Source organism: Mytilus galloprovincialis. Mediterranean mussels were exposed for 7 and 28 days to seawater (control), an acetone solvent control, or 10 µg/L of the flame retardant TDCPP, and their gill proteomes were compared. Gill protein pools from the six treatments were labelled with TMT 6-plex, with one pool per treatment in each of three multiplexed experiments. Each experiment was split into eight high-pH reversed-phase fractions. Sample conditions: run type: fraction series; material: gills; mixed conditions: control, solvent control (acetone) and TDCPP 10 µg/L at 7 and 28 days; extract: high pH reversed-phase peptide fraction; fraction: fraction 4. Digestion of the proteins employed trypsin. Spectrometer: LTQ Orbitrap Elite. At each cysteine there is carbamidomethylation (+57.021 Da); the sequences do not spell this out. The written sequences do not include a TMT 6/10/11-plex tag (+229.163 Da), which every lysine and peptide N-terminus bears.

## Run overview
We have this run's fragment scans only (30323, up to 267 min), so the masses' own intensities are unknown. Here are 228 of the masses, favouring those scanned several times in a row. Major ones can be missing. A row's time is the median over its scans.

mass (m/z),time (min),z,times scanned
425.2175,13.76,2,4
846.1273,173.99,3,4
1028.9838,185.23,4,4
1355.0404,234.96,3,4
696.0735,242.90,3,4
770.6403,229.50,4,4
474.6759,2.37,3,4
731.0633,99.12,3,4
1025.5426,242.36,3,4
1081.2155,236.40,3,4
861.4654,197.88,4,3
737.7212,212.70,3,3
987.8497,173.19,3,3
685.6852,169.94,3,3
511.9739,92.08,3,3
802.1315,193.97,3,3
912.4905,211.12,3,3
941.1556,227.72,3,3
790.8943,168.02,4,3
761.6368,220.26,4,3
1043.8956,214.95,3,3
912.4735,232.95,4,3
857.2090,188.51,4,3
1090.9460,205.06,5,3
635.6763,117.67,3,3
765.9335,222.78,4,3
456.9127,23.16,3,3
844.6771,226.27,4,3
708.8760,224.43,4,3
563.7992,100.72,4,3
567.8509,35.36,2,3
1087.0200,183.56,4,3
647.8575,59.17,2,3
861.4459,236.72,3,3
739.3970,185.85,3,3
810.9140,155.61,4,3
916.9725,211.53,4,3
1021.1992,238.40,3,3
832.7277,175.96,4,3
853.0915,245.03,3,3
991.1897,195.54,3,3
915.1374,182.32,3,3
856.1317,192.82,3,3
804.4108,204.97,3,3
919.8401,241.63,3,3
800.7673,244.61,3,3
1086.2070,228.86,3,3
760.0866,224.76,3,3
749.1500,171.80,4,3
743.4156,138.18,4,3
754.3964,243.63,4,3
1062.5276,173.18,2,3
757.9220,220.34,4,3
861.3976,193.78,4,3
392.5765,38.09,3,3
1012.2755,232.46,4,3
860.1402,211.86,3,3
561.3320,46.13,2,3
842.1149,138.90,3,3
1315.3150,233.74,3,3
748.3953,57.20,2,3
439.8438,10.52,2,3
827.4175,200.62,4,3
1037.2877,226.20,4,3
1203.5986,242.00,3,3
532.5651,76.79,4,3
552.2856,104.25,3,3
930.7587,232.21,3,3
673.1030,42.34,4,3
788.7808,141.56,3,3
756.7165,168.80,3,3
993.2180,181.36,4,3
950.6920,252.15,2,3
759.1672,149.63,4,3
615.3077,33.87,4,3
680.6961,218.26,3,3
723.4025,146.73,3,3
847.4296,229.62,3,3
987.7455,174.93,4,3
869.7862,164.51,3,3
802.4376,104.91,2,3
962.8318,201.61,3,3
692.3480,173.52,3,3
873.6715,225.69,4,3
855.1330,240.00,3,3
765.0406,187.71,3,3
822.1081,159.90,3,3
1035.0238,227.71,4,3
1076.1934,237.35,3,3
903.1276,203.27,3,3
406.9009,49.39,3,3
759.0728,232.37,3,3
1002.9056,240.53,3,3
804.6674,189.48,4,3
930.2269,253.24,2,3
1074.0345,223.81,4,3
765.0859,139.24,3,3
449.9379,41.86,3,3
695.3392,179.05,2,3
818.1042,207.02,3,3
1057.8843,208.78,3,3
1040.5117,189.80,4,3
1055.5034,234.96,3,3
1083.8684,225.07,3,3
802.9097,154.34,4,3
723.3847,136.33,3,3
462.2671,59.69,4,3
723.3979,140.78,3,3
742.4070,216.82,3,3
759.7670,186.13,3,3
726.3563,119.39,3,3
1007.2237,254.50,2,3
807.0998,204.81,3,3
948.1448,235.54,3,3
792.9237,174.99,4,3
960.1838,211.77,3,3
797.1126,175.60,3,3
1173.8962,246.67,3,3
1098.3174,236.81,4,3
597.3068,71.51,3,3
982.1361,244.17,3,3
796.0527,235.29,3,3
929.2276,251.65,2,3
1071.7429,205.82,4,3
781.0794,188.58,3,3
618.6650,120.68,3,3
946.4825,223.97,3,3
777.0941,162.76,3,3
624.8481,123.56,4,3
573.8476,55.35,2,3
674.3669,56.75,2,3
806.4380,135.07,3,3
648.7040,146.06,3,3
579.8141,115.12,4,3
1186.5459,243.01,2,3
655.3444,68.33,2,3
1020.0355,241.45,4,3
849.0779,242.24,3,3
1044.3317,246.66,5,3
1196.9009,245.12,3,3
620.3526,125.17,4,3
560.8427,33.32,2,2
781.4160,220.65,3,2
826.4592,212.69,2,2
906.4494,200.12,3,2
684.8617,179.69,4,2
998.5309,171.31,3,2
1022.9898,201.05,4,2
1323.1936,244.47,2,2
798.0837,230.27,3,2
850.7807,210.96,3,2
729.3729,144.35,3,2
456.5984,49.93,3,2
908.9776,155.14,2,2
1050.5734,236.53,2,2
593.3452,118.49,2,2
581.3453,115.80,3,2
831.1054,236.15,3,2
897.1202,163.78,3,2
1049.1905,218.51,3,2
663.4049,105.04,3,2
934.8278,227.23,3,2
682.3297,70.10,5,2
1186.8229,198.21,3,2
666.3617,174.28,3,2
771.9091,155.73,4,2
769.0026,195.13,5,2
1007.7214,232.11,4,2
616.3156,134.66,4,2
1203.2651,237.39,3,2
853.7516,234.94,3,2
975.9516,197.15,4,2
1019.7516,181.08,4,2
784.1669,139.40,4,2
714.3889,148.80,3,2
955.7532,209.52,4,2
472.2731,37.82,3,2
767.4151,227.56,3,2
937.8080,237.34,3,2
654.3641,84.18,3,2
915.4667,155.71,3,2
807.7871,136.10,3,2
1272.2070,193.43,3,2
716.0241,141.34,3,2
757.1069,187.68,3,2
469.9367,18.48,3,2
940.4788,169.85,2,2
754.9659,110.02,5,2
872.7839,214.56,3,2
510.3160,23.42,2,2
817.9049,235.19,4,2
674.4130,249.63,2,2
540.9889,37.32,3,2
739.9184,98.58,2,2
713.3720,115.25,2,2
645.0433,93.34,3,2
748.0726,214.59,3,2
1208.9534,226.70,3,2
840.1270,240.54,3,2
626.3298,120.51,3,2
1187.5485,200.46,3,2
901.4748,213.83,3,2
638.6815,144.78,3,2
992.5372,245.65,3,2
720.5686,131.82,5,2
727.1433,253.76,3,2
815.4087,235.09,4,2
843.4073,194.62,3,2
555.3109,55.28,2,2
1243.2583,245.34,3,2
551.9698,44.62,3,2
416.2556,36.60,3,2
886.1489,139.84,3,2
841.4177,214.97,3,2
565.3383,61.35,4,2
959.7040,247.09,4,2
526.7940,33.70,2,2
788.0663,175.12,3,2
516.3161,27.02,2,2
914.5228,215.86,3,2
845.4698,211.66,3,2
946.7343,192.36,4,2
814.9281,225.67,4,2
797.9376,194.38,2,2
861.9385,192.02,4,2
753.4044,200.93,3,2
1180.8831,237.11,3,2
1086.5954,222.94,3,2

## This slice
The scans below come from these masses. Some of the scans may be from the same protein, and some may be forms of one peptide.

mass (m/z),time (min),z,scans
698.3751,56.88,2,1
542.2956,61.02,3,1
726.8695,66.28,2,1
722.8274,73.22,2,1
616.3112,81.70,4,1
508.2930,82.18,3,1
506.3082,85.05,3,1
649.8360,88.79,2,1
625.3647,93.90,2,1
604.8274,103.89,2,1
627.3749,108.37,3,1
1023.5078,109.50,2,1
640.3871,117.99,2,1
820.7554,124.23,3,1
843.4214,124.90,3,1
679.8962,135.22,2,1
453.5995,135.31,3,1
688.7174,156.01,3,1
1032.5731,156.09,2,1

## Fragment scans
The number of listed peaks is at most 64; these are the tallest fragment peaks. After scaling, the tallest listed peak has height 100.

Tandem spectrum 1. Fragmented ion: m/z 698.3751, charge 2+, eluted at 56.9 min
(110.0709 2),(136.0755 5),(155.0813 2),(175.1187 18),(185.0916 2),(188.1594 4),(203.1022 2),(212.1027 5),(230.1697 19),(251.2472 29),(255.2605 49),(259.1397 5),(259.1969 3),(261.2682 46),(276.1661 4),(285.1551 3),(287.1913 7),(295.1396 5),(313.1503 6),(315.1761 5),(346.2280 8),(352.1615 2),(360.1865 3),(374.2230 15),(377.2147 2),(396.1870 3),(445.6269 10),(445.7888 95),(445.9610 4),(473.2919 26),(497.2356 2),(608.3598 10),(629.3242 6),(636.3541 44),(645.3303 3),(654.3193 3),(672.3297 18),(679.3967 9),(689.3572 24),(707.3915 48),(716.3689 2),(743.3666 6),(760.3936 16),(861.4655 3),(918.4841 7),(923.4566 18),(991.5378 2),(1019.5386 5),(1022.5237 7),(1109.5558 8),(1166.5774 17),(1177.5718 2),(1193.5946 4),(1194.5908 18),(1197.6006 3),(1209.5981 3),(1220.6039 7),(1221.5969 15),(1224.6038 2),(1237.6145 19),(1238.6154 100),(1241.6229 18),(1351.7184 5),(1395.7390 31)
Suggested sequence: GSVYAPGGTTTR, near certain, 99%
From: IF rod domain-containing protein (MGAL_10B045472, A0A8B6FYZ0)
Assigned peaks:
ion	m/z
b5	707.3915
b4	636.3541
precursor	1395.7390
b3	473.2919
y7	689.3572
tag ion	230.1697
y7-17	672.3297
y1	175.1187
y9	923.4566
y8	760.3936
b2	374.2230
a4	608.3598
a5	679.3967
a2	346.2280
y11	1109.5558
b8	918.4841
y10	1022.5237
b1	287.1913
y8-17	743.3666
int. PGGT	313.1503
b9	1019.5386
int. PGG	212.1027
y2-17	259.1397
immonium Y	136.0755
y2	276.1661
b7	861.4655
a1	259.1969
y3-17	360.1865
y3	377.2147
a9	991.5378

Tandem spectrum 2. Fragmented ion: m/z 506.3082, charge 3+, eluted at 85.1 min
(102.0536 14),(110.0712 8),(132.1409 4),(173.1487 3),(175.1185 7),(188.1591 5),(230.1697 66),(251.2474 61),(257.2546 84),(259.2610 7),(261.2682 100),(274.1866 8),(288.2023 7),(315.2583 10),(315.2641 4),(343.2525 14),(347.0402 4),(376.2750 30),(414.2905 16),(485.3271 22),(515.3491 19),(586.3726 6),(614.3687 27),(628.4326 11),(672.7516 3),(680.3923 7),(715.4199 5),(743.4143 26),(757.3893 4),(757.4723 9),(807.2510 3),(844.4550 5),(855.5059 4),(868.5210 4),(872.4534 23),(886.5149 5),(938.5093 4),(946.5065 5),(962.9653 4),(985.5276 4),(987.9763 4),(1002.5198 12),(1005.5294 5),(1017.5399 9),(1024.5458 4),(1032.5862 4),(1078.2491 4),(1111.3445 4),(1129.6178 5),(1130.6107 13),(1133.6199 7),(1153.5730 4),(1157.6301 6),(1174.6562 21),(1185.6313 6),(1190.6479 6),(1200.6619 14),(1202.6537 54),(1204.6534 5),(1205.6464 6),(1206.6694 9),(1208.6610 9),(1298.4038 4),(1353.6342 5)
Suggested sequence: LAAEEELRK, near certain, 99%
From: IF rod domain-containing protein (MGAL_10B045472, A0A8B6FYZ0)
Assigned peaks:
ion	m/z
tag ion	230.1697
y1	376.2750
b4	614.3687
b5	743.4143
b6	872.4534
b3	485.3271
y8	1174.6562
y2-17	515.3491
b2	414.2905
b1	343.2525
immonium E	102.0536
y3-17	628.4326
a1	315.2583
y4-17	757.4723
a4	586.3726
y8-17	1157.6301
y5-17	886.5149
a5	715.4199
a6	844.4550
y6	1032.5862

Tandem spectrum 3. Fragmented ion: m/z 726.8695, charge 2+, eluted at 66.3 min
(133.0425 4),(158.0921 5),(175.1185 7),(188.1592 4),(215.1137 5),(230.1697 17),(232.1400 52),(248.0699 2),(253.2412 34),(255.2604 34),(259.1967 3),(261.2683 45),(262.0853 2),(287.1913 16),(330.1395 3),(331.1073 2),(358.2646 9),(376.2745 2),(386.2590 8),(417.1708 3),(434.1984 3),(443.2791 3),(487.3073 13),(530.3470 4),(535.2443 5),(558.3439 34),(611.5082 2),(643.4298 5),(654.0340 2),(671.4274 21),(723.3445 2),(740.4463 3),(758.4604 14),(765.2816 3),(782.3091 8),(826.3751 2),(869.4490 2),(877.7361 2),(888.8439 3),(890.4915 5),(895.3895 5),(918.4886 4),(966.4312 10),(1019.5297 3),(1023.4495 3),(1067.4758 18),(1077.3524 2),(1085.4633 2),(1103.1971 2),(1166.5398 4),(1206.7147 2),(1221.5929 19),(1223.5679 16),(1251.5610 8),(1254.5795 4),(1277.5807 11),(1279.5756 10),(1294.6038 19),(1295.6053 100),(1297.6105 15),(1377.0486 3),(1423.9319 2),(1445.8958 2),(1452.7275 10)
Suggested sequence: GVTAISCTSDGR, near certain, 99%
From: Cilia- and flagella-associated protein 52 (MGAL_10B001366, A0A8B6F1U6)
Assigned peaks:
ion	m/z
y2	232.1400
b4	558.3439
b5	671.4274
b10	1221.5929
y10	1067.4758
tag ion	230.1697
b1	287.1913
b6	758.4604
b3	487.3073
y9	966.4312
precursor	1452.7275
a2	358.2646
b2	386.2590
y7	782.3091
y1	175.1185
y1-17	158.0921
y2-17	215.1137
a5	643.4298
a7	890.4915
y8	895.3895
y5	535.2443
y11	1166.5398
b7	918.4886
a4	530.3470
immonium C(cam)	133.0425
a1	259.1967
b8	1019.5297
y3-17	330.1395
y4	434.1984
b6-18	740.4463
y4-17	417.1708
y7-17	765.2816
int. CT	262.0853
int. SC	248.0699

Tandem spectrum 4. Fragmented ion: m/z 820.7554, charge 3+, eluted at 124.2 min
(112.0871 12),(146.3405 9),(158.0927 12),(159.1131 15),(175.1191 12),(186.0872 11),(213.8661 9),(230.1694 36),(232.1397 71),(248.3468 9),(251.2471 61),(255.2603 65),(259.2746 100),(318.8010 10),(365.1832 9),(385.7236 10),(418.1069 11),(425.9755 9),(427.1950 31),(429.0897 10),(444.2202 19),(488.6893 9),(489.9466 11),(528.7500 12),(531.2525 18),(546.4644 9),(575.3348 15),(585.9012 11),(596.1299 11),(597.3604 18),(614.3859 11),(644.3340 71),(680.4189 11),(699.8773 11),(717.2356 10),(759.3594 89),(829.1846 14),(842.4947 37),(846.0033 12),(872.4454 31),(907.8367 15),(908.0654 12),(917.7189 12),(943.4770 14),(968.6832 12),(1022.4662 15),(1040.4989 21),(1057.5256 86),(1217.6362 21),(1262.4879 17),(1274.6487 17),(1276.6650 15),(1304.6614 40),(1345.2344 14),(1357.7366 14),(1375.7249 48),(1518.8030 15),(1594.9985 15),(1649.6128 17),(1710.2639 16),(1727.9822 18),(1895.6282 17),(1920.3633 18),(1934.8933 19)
Suggested sequence: IRDLDGSSSGSVNAIDLSPDGR, near certain, 99%
From: Cilia- and flagella-associated protein 52 (MGAL_10B001366, A0A8B6F1U6)
Assigned peaks:
ion	m/z
y7	759.3594
y10	1057.5256
y2	232.1397
y6	644.3340
b11	1304.6614
b5	842.4947
tag ion	230.1694
y4-17	427.1950
y8	872.4454
y10-17	1040.4989
b10	1217.6362
y4	444.2202
b3-17	597.3604
y5	531.2525
a11	1276.6650
y9	943.4770
y1-17	158.0927
y1	175.1191
immonium R-17	112.0871
b3	614.3859
int. NA	186.0872

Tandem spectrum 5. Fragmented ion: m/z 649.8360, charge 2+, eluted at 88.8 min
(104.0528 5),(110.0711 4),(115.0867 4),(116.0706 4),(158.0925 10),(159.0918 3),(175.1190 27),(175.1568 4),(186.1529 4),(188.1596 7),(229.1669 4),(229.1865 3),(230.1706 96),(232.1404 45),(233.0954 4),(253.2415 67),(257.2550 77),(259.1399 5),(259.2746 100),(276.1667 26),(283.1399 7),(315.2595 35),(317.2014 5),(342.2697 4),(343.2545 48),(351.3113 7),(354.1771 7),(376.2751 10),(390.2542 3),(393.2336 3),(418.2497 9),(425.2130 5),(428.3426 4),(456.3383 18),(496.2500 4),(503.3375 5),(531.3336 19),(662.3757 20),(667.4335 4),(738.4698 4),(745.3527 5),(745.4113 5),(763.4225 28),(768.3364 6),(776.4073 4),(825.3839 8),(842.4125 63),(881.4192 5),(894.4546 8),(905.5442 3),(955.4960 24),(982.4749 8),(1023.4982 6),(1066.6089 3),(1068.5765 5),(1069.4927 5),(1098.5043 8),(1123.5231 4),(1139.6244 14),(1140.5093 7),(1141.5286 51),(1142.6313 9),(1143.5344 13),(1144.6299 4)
Suggested sequence: STIMTMETR, near certain, 99%
From: IF rod domain-containing protein (MGAL_10B045472, A0A8B6FYZ0)
Assigned peaks:
ion	m/z
tag ion	230.1706
b5	763.4225
y1	175.1190
y2	276.1667
b4	662.3757
b3	531.3336
y1-17	158.0925
b2	418.2497
b6	894.4546
y8	982.4749
b7	1023.4982
y6	768.3364
y7	881.4192
b5-18	745.4113
b1	317.2014
y2-17	259.1399
immonium M	104.0528
a3	503.3375
a2	390.2542

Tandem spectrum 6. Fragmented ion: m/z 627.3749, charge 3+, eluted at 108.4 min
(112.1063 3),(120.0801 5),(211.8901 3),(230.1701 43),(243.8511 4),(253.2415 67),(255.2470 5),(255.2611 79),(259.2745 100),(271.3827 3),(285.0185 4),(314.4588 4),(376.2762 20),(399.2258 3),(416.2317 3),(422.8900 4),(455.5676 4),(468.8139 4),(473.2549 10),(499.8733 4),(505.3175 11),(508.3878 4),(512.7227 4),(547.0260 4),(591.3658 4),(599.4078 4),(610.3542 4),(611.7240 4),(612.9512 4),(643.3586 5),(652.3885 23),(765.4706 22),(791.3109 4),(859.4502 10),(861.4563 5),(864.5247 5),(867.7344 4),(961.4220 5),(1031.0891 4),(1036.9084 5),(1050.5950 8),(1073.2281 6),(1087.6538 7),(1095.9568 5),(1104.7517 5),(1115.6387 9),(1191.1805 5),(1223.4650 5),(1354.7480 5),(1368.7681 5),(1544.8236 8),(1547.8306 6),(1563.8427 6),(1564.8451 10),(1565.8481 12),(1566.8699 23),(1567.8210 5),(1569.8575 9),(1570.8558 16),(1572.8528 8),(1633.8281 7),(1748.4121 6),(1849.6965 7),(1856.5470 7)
Suggested sequence: QDKGEVLFEK, near certain, 99%
From: Cilia- and flagella-associated protein 52 (MGAL_10B001366, A0A8B6F1U6)
Assigned peaks:
ion	m/z
tag ion	230.1701
y3	652.3885
y4	765.4706
y1	376.2762
y2	505.3175
b2	473.2549
b6	1115.6387
y7	1050.5950
a6	1087.6538
immonium F	120.0801
y5	864.5247

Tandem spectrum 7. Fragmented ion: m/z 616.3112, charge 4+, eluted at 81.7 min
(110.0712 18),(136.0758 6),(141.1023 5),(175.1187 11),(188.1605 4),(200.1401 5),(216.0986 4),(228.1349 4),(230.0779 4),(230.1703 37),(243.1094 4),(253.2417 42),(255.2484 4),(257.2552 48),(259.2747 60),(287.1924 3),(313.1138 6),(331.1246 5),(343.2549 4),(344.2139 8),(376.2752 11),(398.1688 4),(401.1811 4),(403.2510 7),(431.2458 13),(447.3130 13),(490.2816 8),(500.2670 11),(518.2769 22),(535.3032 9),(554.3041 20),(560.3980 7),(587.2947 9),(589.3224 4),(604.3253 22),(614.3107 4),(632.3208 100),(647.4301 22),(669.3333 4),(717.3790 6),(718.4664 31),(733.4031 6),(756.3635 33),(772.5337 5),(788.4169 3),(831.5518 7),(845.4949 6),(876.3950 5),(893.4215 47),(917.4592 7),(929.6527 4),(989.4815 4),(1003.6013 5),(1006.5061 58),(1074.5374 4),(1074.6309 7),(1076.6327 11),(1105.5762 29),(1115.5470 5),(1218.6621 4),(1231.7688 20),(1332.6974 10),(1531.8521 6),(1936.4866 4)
Suggested sequence: GGSSNPANDTNLVLHSDIHER, near certain, 99%
From: Alpha-D-galactose-binding lectin (B3EWR1)
Assigned peaks:
ion	m/z
b5	632.3208
y8	1006.5061
y7	893.4215
tag ion	230.1703
y6	756.3635
y9	1105.5762
b4	518.2769
a5	604.3253
y4	554.3041
immonium H	110.0712
b3	431.2458
y1	175.1187
b4-18	500.2670
y11	1332.6974
a4	490.2816
b2	344.2139
a3	403.2510
y12(2+)	717.3790
int. NDT-18	313.1138
int. NDT	331.1246
y7-17	876.3950
int. NL-28	200.1401
int. TN	216.0986
y10	1218.6621
b5-18	614.3107
y5	669.3333
y8-17	989.4815
int. PAND	398.1688
int. NL	228.1349
int. ND	230.0779
b1	287.1924

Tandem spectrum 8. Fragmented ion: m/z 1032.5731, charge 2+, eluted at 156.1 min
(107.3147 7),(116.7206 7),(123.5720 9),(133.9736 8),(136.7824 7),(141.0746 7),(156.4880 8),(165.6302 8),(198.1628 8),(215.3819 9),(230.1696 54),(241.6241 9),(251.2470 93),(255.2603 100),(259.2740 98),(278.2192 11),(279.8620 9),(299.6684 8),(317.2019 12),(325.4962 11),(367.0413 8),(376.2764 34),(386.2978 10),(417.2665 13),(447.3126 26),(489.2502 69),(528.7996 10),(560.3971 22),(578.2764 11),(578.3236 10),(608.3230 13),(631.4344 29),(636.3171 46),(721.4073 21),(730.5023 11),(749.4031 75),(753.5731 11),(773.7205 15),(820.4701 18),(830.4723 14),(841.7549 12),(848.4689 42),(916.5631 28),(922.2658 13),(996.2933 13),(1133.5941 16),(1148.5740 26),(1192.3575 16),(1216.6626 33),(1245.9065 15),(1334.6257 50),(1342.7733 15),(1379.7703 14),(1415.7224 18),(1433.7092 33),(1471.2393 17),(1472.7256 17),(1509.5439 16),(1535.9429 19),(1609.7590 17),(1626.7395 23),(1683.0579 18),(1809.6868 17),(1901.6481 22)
Suggested sequence: SGDFLVGAGDGEVALAK, near certain, 99%
From: Cilia- and flagella-associated protein 52 (MGAL_10B001366, A0A8B6F1U6)
Assigned peaks:
ion	m/z
b5	749.4031
b3	489.2502
tag ion	230.1696
b12	1334.6257
b4	636.3171
b6	848.4689
y1	376.2764
b13	1433.7092
y11	1216.6626
y4	631.4344
y7	916.5631
b10	1148.5740
y2	447.3126
y3	560.3971
a5	721.4073
a6	820.4701
a4	608.3230
b1	317.2019
y5	730.5023

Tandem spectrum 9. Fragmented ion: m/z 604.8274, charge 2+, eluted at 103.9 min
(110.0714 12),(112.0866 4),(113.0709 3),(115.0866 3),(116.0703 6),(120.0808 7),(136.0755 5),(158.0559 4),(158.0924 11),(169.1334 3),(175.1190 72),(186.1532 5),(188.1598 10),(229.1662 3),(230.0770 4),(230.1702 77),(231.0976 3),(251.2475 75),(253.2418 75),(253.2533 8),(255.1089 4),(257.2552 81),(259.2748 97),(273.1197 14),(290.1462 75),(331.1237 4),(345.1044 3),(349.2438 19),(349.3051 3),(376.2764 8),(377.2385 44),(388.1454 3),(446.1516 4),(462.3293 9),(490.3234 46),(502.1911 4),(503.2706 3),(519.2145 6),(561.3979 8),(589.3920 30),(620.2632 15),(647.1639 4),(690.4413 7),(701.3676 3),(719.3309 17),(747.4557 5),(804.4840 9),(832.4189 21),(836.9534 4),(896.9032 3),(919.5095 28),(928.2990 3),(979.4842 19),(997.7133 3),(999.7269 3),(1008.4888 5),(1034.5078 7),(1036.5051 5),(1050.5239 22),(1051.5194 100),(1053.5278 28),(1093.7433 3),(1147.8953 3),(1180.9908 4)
Suggested sequence: FLVTGGDDR, near certain, 99%
From: Cilia- and flagella-associated protein 52 (MGAL_10B001366, A0A8B6F1U6)
Assigned peaks:
ion	m/z
tag ion	230.1702
y2	290.1462
y1	175.1190
b2	490.3234
b1	377.2385
b3	589.3920
b7	919.5095
y8	832.4189
a1	349.2438
y7	719.3309
y6	620.2632
y2-17	273.1197
y1-17	158.0924
a2	462.3293
b6	804.4840
a3	561.3979
immonium F	120.0808
b4	690.4413
y5	519.2145
b5	747.4557
int. TGGD	331.1237
immonium R-17	112.0866
int. GGD	230.0770
y5-17	502.1911
int. GGDD	345.1044
y3-17	388.1454

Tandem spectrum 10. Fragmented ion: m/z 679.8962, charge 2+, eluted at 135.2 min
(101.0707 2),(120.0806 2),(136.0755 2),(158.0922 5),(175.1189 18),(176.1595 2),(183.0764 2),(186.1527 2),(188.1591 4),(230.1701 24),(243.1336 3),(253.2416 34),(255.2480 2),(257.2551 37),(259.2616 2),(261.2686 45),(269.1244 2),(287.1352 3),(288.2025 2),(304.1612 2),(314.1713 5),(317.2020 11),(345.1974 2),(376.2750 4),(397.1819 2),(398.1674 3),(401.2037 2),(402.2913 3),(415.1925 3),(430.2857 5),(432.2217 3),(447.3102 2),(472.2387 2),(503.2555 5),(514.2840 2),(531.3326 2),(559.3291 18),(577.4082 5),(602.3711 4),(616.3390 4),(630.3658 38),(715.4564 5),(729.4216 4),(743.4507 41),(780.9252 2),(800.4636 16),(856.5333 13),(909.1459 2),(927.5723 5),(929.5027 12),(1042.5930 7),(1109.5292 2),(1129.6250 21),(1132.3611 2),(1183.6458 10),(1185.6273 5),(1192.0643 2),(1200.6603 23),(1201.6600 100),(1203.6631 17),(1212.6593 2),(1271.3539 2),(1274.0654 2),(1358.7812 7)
Suggested sequence: SLEALIAQER, near certain, 99%
From: IF rod domain-containing protein (MGAL_10B045472, A0A8B6FYZ0)
Assigned peaks:
ion	m/z
b5	743.4507
b4	630.3658
tag ion	230.1701
y1	175.1189
b3	559.3291
y7	800.4636
b6	856.5333
y8	929.5027
b1	317.2020
y9	1042.5930
precursor	1358.7812
b7	927.5723
int. LEA	314.1713
a5	715.4564
b2	430.2857
y4	503.2555
y1-17	158.0922
a4	602.3711
y5	616.3390
y6	729.4216
y3-17	415.1925
a2	402.2913
y2-17	287.1352
y3	432.2217
y2	304.1612
a3	531.3326
immonium Q	101.0707

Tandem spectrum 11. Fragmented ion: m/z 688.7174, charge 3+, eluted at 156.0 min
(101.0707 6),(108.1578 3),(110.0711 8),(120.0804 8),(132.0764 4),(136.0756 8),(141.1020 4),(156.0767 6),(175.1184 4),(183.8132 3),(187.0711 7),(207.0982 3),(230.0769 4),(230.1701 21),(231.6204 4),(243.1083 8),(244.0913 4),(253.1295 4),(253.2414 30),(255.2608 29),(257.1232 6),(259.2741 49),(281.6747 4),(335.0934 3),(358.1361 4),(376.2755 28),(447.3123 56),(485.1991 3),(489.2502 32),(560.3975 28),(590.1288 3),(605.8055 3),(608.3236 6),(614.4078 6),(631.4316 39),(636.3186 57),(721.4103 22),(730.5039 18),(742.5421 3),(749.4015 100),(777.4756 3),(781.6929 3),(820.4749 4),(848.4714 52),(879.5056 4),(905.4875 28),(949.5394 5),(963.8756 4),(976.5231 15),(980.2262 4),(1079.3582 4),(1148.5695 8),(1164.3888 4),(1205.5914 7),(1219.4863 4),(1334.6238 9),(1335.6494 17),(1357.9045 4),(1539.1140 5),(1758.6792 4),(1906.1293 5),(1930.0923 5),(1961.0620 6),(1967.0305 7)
The same neutral mass as scan 8, in a different charge state and at about the same time. Recurring here: that scan's b6, b10, b12, y1, y2, y3, y4 and y5.
Suggested sequence: SGDFLVGAGDGEVALAK, near certain, 99%
From: Cilia- and flagella-associated protein 52 (MGAL_10B001366, A0A8B6F1U6)
Assigned peaks:
ion	m/z
b5	749.4015
b4	636.3186
y2	447.3123
b6	848.4714
y4	631.4316
b3	489.2502
b7	905.4875
y3	560.3975
y1	376.2755
a5	721.4103
tag ion	230.1701
y5	730.5039
b8	976.5231
b12	1334.6238
b10	1148.5695
immonium F	120.0804
b11	1205.5914
int. GE	187.0711
y4-17	614.4078
a4	608.3236
int. AGD	244.0913
int. GDG	230.0769
a6	820.4749

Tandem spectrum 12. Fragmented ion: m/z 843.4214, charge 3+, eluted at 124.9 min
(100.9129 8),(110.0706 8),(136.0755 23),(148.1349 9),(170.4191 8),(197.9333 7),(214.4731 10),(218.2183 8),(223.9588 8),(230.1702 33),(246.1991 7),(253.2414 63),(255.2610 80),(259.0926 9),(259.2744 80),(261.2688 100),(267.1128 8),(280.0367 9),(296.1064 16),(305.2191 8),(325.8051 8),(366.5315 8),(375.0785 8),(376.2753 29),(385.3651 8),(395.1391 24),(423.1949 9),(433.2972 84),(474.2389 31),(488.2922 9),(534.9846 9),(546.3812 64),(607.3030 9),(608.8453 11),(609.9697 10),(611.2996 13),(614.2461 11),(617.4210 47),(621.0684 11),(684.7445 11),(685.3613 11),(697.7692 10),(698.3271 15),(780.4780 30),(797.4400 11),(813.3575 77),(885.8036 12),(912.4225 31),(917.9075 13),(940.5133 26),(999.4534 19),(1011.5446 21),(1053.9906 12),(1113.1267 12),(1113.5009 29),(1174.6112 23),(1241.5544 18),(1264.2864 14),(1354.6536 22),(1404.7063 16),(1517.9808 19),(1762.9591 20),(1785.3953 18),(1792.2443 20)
Suggested sequence: EDHSDVSNQLYACYAIGK, near certain, 99%
From: Vacuolar proton pump subunit B (MGAL_10B038217, A0A8B6E240)
Assigned peaks:
ion	m/z
y2	433.2972
b5	813.3575
y3	546.3812
y4	617.4210
tag ion	230.1702
b2	474.2389
b6	912.4225
y5	780.4780
b8	1113.5009
y1	376.2753
y6	940.5133
int. YAC	395.1391
immonium Y	136.0755
y8	1174.6112
b10	1354.6536
y7	1011.5446
b7	999.4534
b9	1241.5544
b4	698.3271
b3	611.2996
immonium H	110.0706

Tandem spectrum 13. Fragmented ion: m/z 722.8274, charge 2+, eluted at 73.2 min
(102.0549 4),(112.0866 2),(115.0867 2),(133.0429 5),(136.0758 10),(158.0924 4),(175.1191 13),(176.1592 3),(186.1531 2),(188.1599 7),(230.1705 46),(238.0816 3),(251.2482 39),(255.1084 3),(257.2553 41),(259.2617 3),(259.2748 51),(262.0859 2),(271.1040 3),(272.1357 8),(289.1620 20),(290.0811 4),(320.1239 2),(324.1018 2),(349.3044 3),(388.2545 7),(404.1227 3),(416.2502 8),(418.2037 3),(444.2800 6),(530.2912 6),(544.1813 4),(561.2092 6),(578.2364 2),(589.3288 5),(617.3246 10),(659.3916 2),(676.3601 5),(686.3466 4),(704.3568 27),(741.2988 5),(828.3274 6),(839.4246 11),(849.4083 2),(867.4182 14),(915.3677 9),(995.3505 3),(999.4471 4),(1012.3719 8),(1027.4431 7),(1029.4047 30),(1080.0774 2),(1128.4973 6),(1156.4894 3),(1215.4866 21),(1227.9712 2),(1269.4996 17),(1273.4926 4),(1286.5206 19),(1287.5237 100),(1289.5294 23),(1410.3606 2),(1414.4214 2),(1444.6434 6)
Suggested sequence: WNSSYCENR, near certain, 99%
From: IF rod domain-containing protein (MGAL_10B045472, A0A8B6FYZ0)
Assigned peaks:
ion	m/z
tag ion	230.1705
y8	1029.4047
b4	704.3568
y2	289.1620
b5	867.4182
y1	175.1191
a5	839.4246
immonium Y	136.0758
b3	617.3246
y7	915.3677
y8-17	1012.3719
y2-17	272.1357
b1	416.2502
a1	388.2545
b6	1027.4431
precursor	1444.6434
y6	828.3274
b2	530.2912
y4-17	561.2092
a7	1128.4973
immonium C(cam)	133.0429
a4	676.3601
y5	741.2988
a3	589.3288
y1-17	158.0924
b4-18	686.3466
immonium E	102.0549
b7	1156.4894
y3	418.2037
int. CEN	404.1227
b5-18	849.4083
y4	578.2364
immonium R-17	112.0866

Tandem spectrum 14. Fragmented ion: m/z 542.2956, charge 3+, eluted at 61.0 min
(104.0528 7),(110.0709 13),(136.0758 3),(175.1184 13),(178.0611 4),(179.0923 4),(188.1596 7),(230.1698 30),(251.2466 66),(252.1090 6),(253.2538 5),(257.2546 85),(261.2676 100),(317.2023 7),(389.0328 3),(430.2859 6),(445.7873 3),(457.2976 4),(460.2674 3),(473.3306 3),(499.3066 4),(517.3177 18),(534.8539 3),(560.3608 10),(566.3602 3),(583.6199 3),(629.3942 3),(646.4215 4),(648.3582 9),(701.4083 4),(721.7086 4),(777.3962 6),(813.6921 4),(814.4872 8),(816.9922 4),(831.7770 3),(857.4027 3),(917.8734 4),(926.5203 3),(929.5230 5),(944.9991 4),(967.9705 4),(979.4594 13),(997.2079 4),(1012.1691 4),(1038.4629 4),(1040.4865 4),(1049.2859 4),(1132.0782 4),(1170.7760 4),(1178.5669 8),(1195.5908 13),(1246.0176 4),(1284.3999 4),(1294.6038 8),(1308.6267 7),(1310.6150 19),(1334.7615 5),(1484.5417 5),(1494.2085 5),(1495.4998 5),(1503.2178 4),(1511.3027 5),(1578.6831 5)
Suggested sequence: SLSMESDKNR, near certain, 99%
From: IF rod domain-containing protein (MGAL_10B045472, A0A8B6FYZ0)
Assigned peaks:
ion	m/z
tag ion	230.1698
b3	517.3177
b7	979.4594
y1	175.1184
y8	1195.5908
b4	648.3582
y8-17	1178.5669
immonium M	104.0528
b1	317.2023
b2	430.2859
b5	777.3962
y3	646.4215
b3-18	499.3066
y3-17	629.3942

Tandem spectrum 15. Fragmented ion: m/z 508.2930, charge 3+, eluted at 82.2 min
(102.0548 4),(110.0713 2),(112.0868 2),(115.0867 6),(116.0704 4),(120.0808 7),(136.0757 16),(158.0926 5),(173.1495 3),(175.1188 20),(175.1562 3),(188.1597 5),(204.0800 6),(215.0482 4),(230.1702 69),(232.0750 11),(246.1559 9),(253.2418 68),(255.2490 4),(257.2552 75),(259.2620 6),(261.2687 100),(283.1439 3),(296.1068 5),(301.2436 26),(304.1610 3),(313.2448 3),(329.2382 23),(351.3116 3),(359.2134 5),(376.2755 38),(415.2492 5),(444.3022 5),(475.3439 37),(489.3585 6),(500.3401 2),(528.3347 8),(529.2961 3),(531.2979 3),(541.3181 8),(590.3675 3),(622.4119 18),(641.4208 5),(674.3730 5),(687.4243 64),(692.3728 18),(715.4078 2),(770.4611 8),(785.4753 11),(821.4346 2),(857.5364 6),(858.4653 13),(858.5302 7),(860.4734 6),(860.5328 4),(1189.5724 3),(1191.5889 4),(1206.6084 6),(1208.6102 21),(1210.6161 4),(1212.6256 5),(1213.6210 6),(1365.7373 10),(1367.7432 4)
Suggested sequence: EKDFLQER, toss-up, 60%; or something else, toss-up, 40%
From: Neurabin (MGAL_10B001781, A0A8B6DH68), if the peptide is right
Assigned peaks:
ion	m/z
tag ion	230.1702
y1	175.1188
y5	692.3728
immonium F	120.0808
y5-18	674.3730
y1-17	158.0926
b1	359.2134
immonium E	102.0548
y2	304.1610
immonium R-17	112.0868

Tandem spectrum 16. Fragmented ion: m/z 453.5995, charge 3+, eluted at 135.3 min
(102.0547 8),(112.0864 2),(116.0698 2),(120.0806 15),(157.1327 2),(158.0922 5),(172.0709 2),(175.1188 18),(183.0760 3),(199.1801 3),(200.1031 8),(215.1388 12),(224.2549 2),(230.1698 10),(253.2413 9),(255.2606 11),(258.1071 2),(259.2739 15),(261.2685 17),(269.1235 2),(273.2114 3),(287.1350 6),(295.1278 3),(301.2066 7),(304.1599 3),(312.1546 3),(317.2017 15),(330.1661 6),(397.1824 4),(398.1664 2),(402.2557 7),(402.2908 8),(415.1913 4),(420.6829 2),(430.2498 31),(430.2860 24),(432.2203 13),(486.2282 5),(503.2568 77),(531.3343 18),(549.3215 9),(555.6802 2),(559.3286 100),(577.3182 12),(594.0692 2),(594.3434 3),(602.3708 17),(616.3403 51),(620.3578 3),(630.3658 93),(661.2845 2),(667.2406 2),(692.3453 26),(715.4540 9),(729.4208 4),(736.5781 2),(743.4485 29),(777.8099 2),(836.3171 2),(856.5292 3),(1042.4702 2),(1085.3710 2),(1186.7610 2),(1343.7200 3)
The same neutral mass as scan 10, at another charge and at about the same time. Shared peaks include scan 10's b5, b6, y1, y2, y3, y4, y5 and y6.
Suggested sequence: SLEALIAQER, near certain, 99%
From: IF rod domain-containing protein (MGAL_10B045472, A0A8B6FYZ0)
Assigned peaks:
ion	m/z
b3	559.3286
b4	630.3658
y4	503.2568
y5	616.3403
b5	743.4485
b2	430.2860
a3	531.3343
y1	175.1188
a4	602.3708
b1	317.2017
y3	432.2203
tag ion	230.1698
a5	715.4540
a2	402.2908
int. AQ	200.1031
immonium E	102.0547
y2-17	287.1350
y4-17	486.2282
y1-17	158.0922
y3-17	415.1913
y6	729.4208
y2	304.1599
b6	856.5292
immonium R-17	112.0864
int. QE	258.1071

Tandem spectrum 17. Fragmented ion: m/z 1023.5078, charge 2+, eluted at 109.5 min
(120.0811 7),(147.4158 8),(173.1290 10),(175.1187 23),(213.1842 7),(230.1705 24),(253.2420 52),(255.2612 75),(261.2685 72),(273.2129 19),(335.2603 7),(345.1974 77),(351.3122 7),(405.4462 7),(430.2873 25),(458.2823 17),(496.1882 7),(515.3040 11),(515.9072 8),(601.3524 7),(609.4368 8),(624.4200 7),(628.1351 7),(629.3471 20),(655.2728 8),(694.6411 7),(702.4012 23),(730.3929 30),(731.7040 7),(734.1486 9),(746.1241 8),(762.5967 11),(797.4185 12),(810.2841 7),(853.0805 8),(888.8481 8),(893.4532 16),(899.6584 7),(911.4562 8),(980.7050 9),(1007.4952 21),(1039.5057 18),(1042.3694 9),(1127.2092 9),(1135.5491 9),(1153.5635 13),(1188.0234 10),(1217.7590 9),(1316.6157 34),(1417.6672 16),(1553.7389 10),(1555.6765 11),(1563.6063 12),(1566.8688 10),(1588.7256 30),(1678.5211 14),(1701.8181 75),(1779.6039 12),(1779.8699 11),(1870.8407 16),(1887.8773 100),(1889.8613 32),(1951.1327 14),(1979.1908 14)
Suggested sequence: DIGNTYNQNSFTSTVR, near certain, 99%
From: IF rod domain-containing protein (MGAL_10B045472, A0A8B6FYZ0)
Assigned peaks:
ion	m/z
b1	345.1974
y15	1701.8181
y11	1316.6157
b5	730.3929
y14	1588.7256
a2	430.2873
tag ion	230.1705
y1	175.1187
a5	702.4012
b7	1007.4952
b4	629.3471
y9	1039.5057
b2	458.2823
y12	1417.6672
b6	893.4532
y10	1153.5635
y7	797.4185
b3	515.3040
b8	1135.5491
y8	911.4562
immonium F	120.0811
a4	601.3524

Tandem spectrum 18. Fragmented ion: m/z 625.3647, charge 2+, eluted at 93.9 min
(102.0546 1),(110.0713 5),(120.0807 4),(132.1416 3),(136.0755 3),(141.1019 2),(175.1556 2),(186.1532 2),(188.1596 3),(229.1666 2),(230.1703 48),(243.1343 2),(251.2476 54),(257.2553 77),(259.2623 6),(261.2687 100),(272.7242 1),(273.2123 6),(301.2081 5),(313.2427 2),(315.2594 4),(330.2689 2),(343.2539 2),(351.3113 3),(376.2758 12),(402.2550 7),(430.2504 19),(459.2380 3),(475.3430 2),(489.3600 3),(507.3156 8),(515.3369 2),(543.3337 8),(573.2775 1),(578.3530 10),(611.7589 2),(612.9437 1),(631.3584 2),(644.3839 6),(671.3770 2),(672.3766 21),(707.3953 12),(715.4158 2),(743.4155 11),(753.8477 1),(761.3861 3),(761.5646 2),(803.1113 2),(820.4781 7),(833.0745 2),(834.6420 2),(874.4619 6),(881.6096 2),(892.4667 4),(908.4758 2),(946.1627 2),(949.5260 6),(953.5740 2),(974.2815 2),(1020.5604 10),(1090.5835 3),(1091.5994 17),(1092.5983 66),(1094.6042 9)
Suggested sequence: AEIEAMK, near certain, 99%
From: IF rod domain-containing protein (MGAL_10B045472, A0A8B6FYZ0)
Assigned peaks:
ion	m/z
tag ion	230.1703
b4	672.3766
b2	430.2504
y1	376.2758
y4	707.3953
b5	743.4155
y3	578.3530
y2	507.3156
b3	543.3337
a2	402.2550
y5	820.4781
a4	644.3839
y6	949.5260
a1	273.2123
b6	874.4619
b1	301.2081
a5	715.4158
a3	515.3369
immonium E	102.0546

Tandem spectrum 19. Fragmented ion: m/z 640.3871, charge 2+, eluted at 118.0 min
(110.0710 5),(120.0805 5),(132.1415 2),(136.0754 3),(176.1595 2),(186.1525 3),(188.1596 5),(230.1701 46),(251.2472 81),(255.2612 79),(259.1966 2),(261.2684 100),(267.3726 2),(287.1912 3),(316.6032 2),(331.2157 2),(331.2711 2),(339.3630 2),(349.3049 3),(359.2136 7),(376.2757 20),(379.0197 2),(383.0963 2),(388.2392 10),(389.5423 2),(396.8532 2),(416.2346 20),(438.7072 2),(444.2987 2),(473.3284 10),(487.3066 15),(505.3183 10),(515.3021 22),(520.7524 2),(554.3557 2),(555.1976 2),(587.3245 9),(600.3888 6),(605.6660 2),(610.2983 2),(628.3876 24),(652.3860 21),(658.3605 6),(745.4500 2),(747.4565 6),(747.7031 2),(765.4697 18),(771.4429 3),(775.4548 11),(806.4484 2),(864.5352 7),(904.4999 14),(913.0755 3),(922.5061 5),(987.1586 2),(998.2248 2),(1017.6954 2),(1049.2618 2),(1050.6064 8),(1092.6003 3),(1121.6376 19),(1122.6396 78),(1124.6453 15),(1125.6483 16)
Compared with scan 6, this peptide measures about 600.34 Da lighter. Shared peaks include scan 6's y1, y2, y3, y4 and y5. Moved by the same mass: scan 6's b6 to 515.3021 (b3 here).
Suggested sequence: GEVLFEK, near certain, 99%
From: Cilia- and flagella-associated protein 52 (MGAL_10B001366, A0A8B6F1U6)
Assigned peaks:
ion	m/z
tag ion	230.1701
b4	628.3876
b3	515.3021
y3	652.3860
y1	376.2757
b2	416.2346
y4	765.4697
a3	487.3066
b6	904.4999
b5	775.4548
a2	388.2392
y2	505.3183
y5	864.5352
a4	600.3888
y4-18	747.4565
immonium F	120.0805
b1	287.1912
a1	259.1966

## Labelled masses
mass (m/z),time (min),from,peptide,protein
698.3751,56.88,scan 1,GSVYAPGGTTTR,IF rod domain-containing protein (A0A8B6FYZ0)
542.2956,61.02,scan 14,SLSMESDKNR,IF rod domain-containing protein (A0A8B6FYZ0)
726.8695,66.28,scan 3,GVTAISCTSDGR,Cilia- and flagella-associated protein 52 (A0A8B6F1U6)
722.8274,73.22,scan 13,WNSSYCENR,IF rod domain-containing protein (A0A8B6FYZ0)
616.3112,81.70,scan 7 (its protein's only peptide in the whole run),GGSSNPANDTNLVLHSDIHER,Alpha-D-galactose-binding lectin (B3EWR1) (rests on one peptide)
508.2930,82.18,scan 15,EKDFLQER (uncertain),"Neurabin (A0A8B6DH68), if the peptide is right"
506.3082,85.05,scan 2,LAAEEELRK,IF rod domain-containing protein (A0A8B6FYZ0)
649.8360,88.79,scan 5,STIMTMETR,IF rod domain-containing protein (A0A8B6FYZ0)
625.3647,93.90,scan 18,AEIEAMK,IF rod domain-containing protein (A0A8B6FYZ0)
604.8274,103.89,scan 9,FLVTGGDDR,Cilia- and flagella-associated protein 52 (A0A8B6F1U6)
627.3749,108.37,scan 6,QDKGEVLFEK,Cilia- and flagella-associated protein 52 (A0A8B6F1U6)
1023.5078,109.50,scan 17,DIGNTYNQNSFTSTVR,IF rod domain-containing protein (A0A8B6FYZ0)
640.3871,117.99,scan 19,GEVLFEK,Cilia- and flagella-associated protein 52 (A0A8B6F1U6)
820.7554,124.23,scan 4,IRDLDGSSSGSVNAIDLSPDGR,Cilia- and flagella-associated protein 52 (A0A8B6F1U6)
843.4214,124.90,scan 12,EDHSDVSNQLYACYAIGK,Vacuolar proton pump subunit B (A0A8B6E240)
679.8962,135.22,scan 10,SLEALIAQER,IF rod domain-containing protein (A0A8B6FYZ0)
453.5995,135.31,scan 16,SLEALIAQER,IF rod domain-containing protein (A0A8B6FYZ0)
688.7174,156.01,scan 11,SGDFLVGAGDGEVALAK,Cilia- and flagella-associated protein 52 (A0A8B6F1U6)
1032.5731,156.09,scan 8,SGDFLVGAGDGEVALAK,Cilia- and flagella-associated protein 52 (A0A8B6F1U6)

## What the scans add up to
- Scans 1, 2, 5, 10, 13, 14, 16, 17 and 18: 8 peptides of IF rod domain-containing protein (MGAL_10B045472, A0A8B6FYZ0). These scans cover residues 4-12, 84-99, 191-200, 298-306, 326-334, 398-407, 447-453 and 502-513 of its 519 residues.
- Scans 3, 4, 6, 8, 9, 11 and 19: 6 peptides of Cilia- and flagella-associated protein 52 (MGAL_10B001366, A0A8B6F1U6). These scans cover residues 261-277, 282-291, 465-476 and 592-622 of its 677 residues.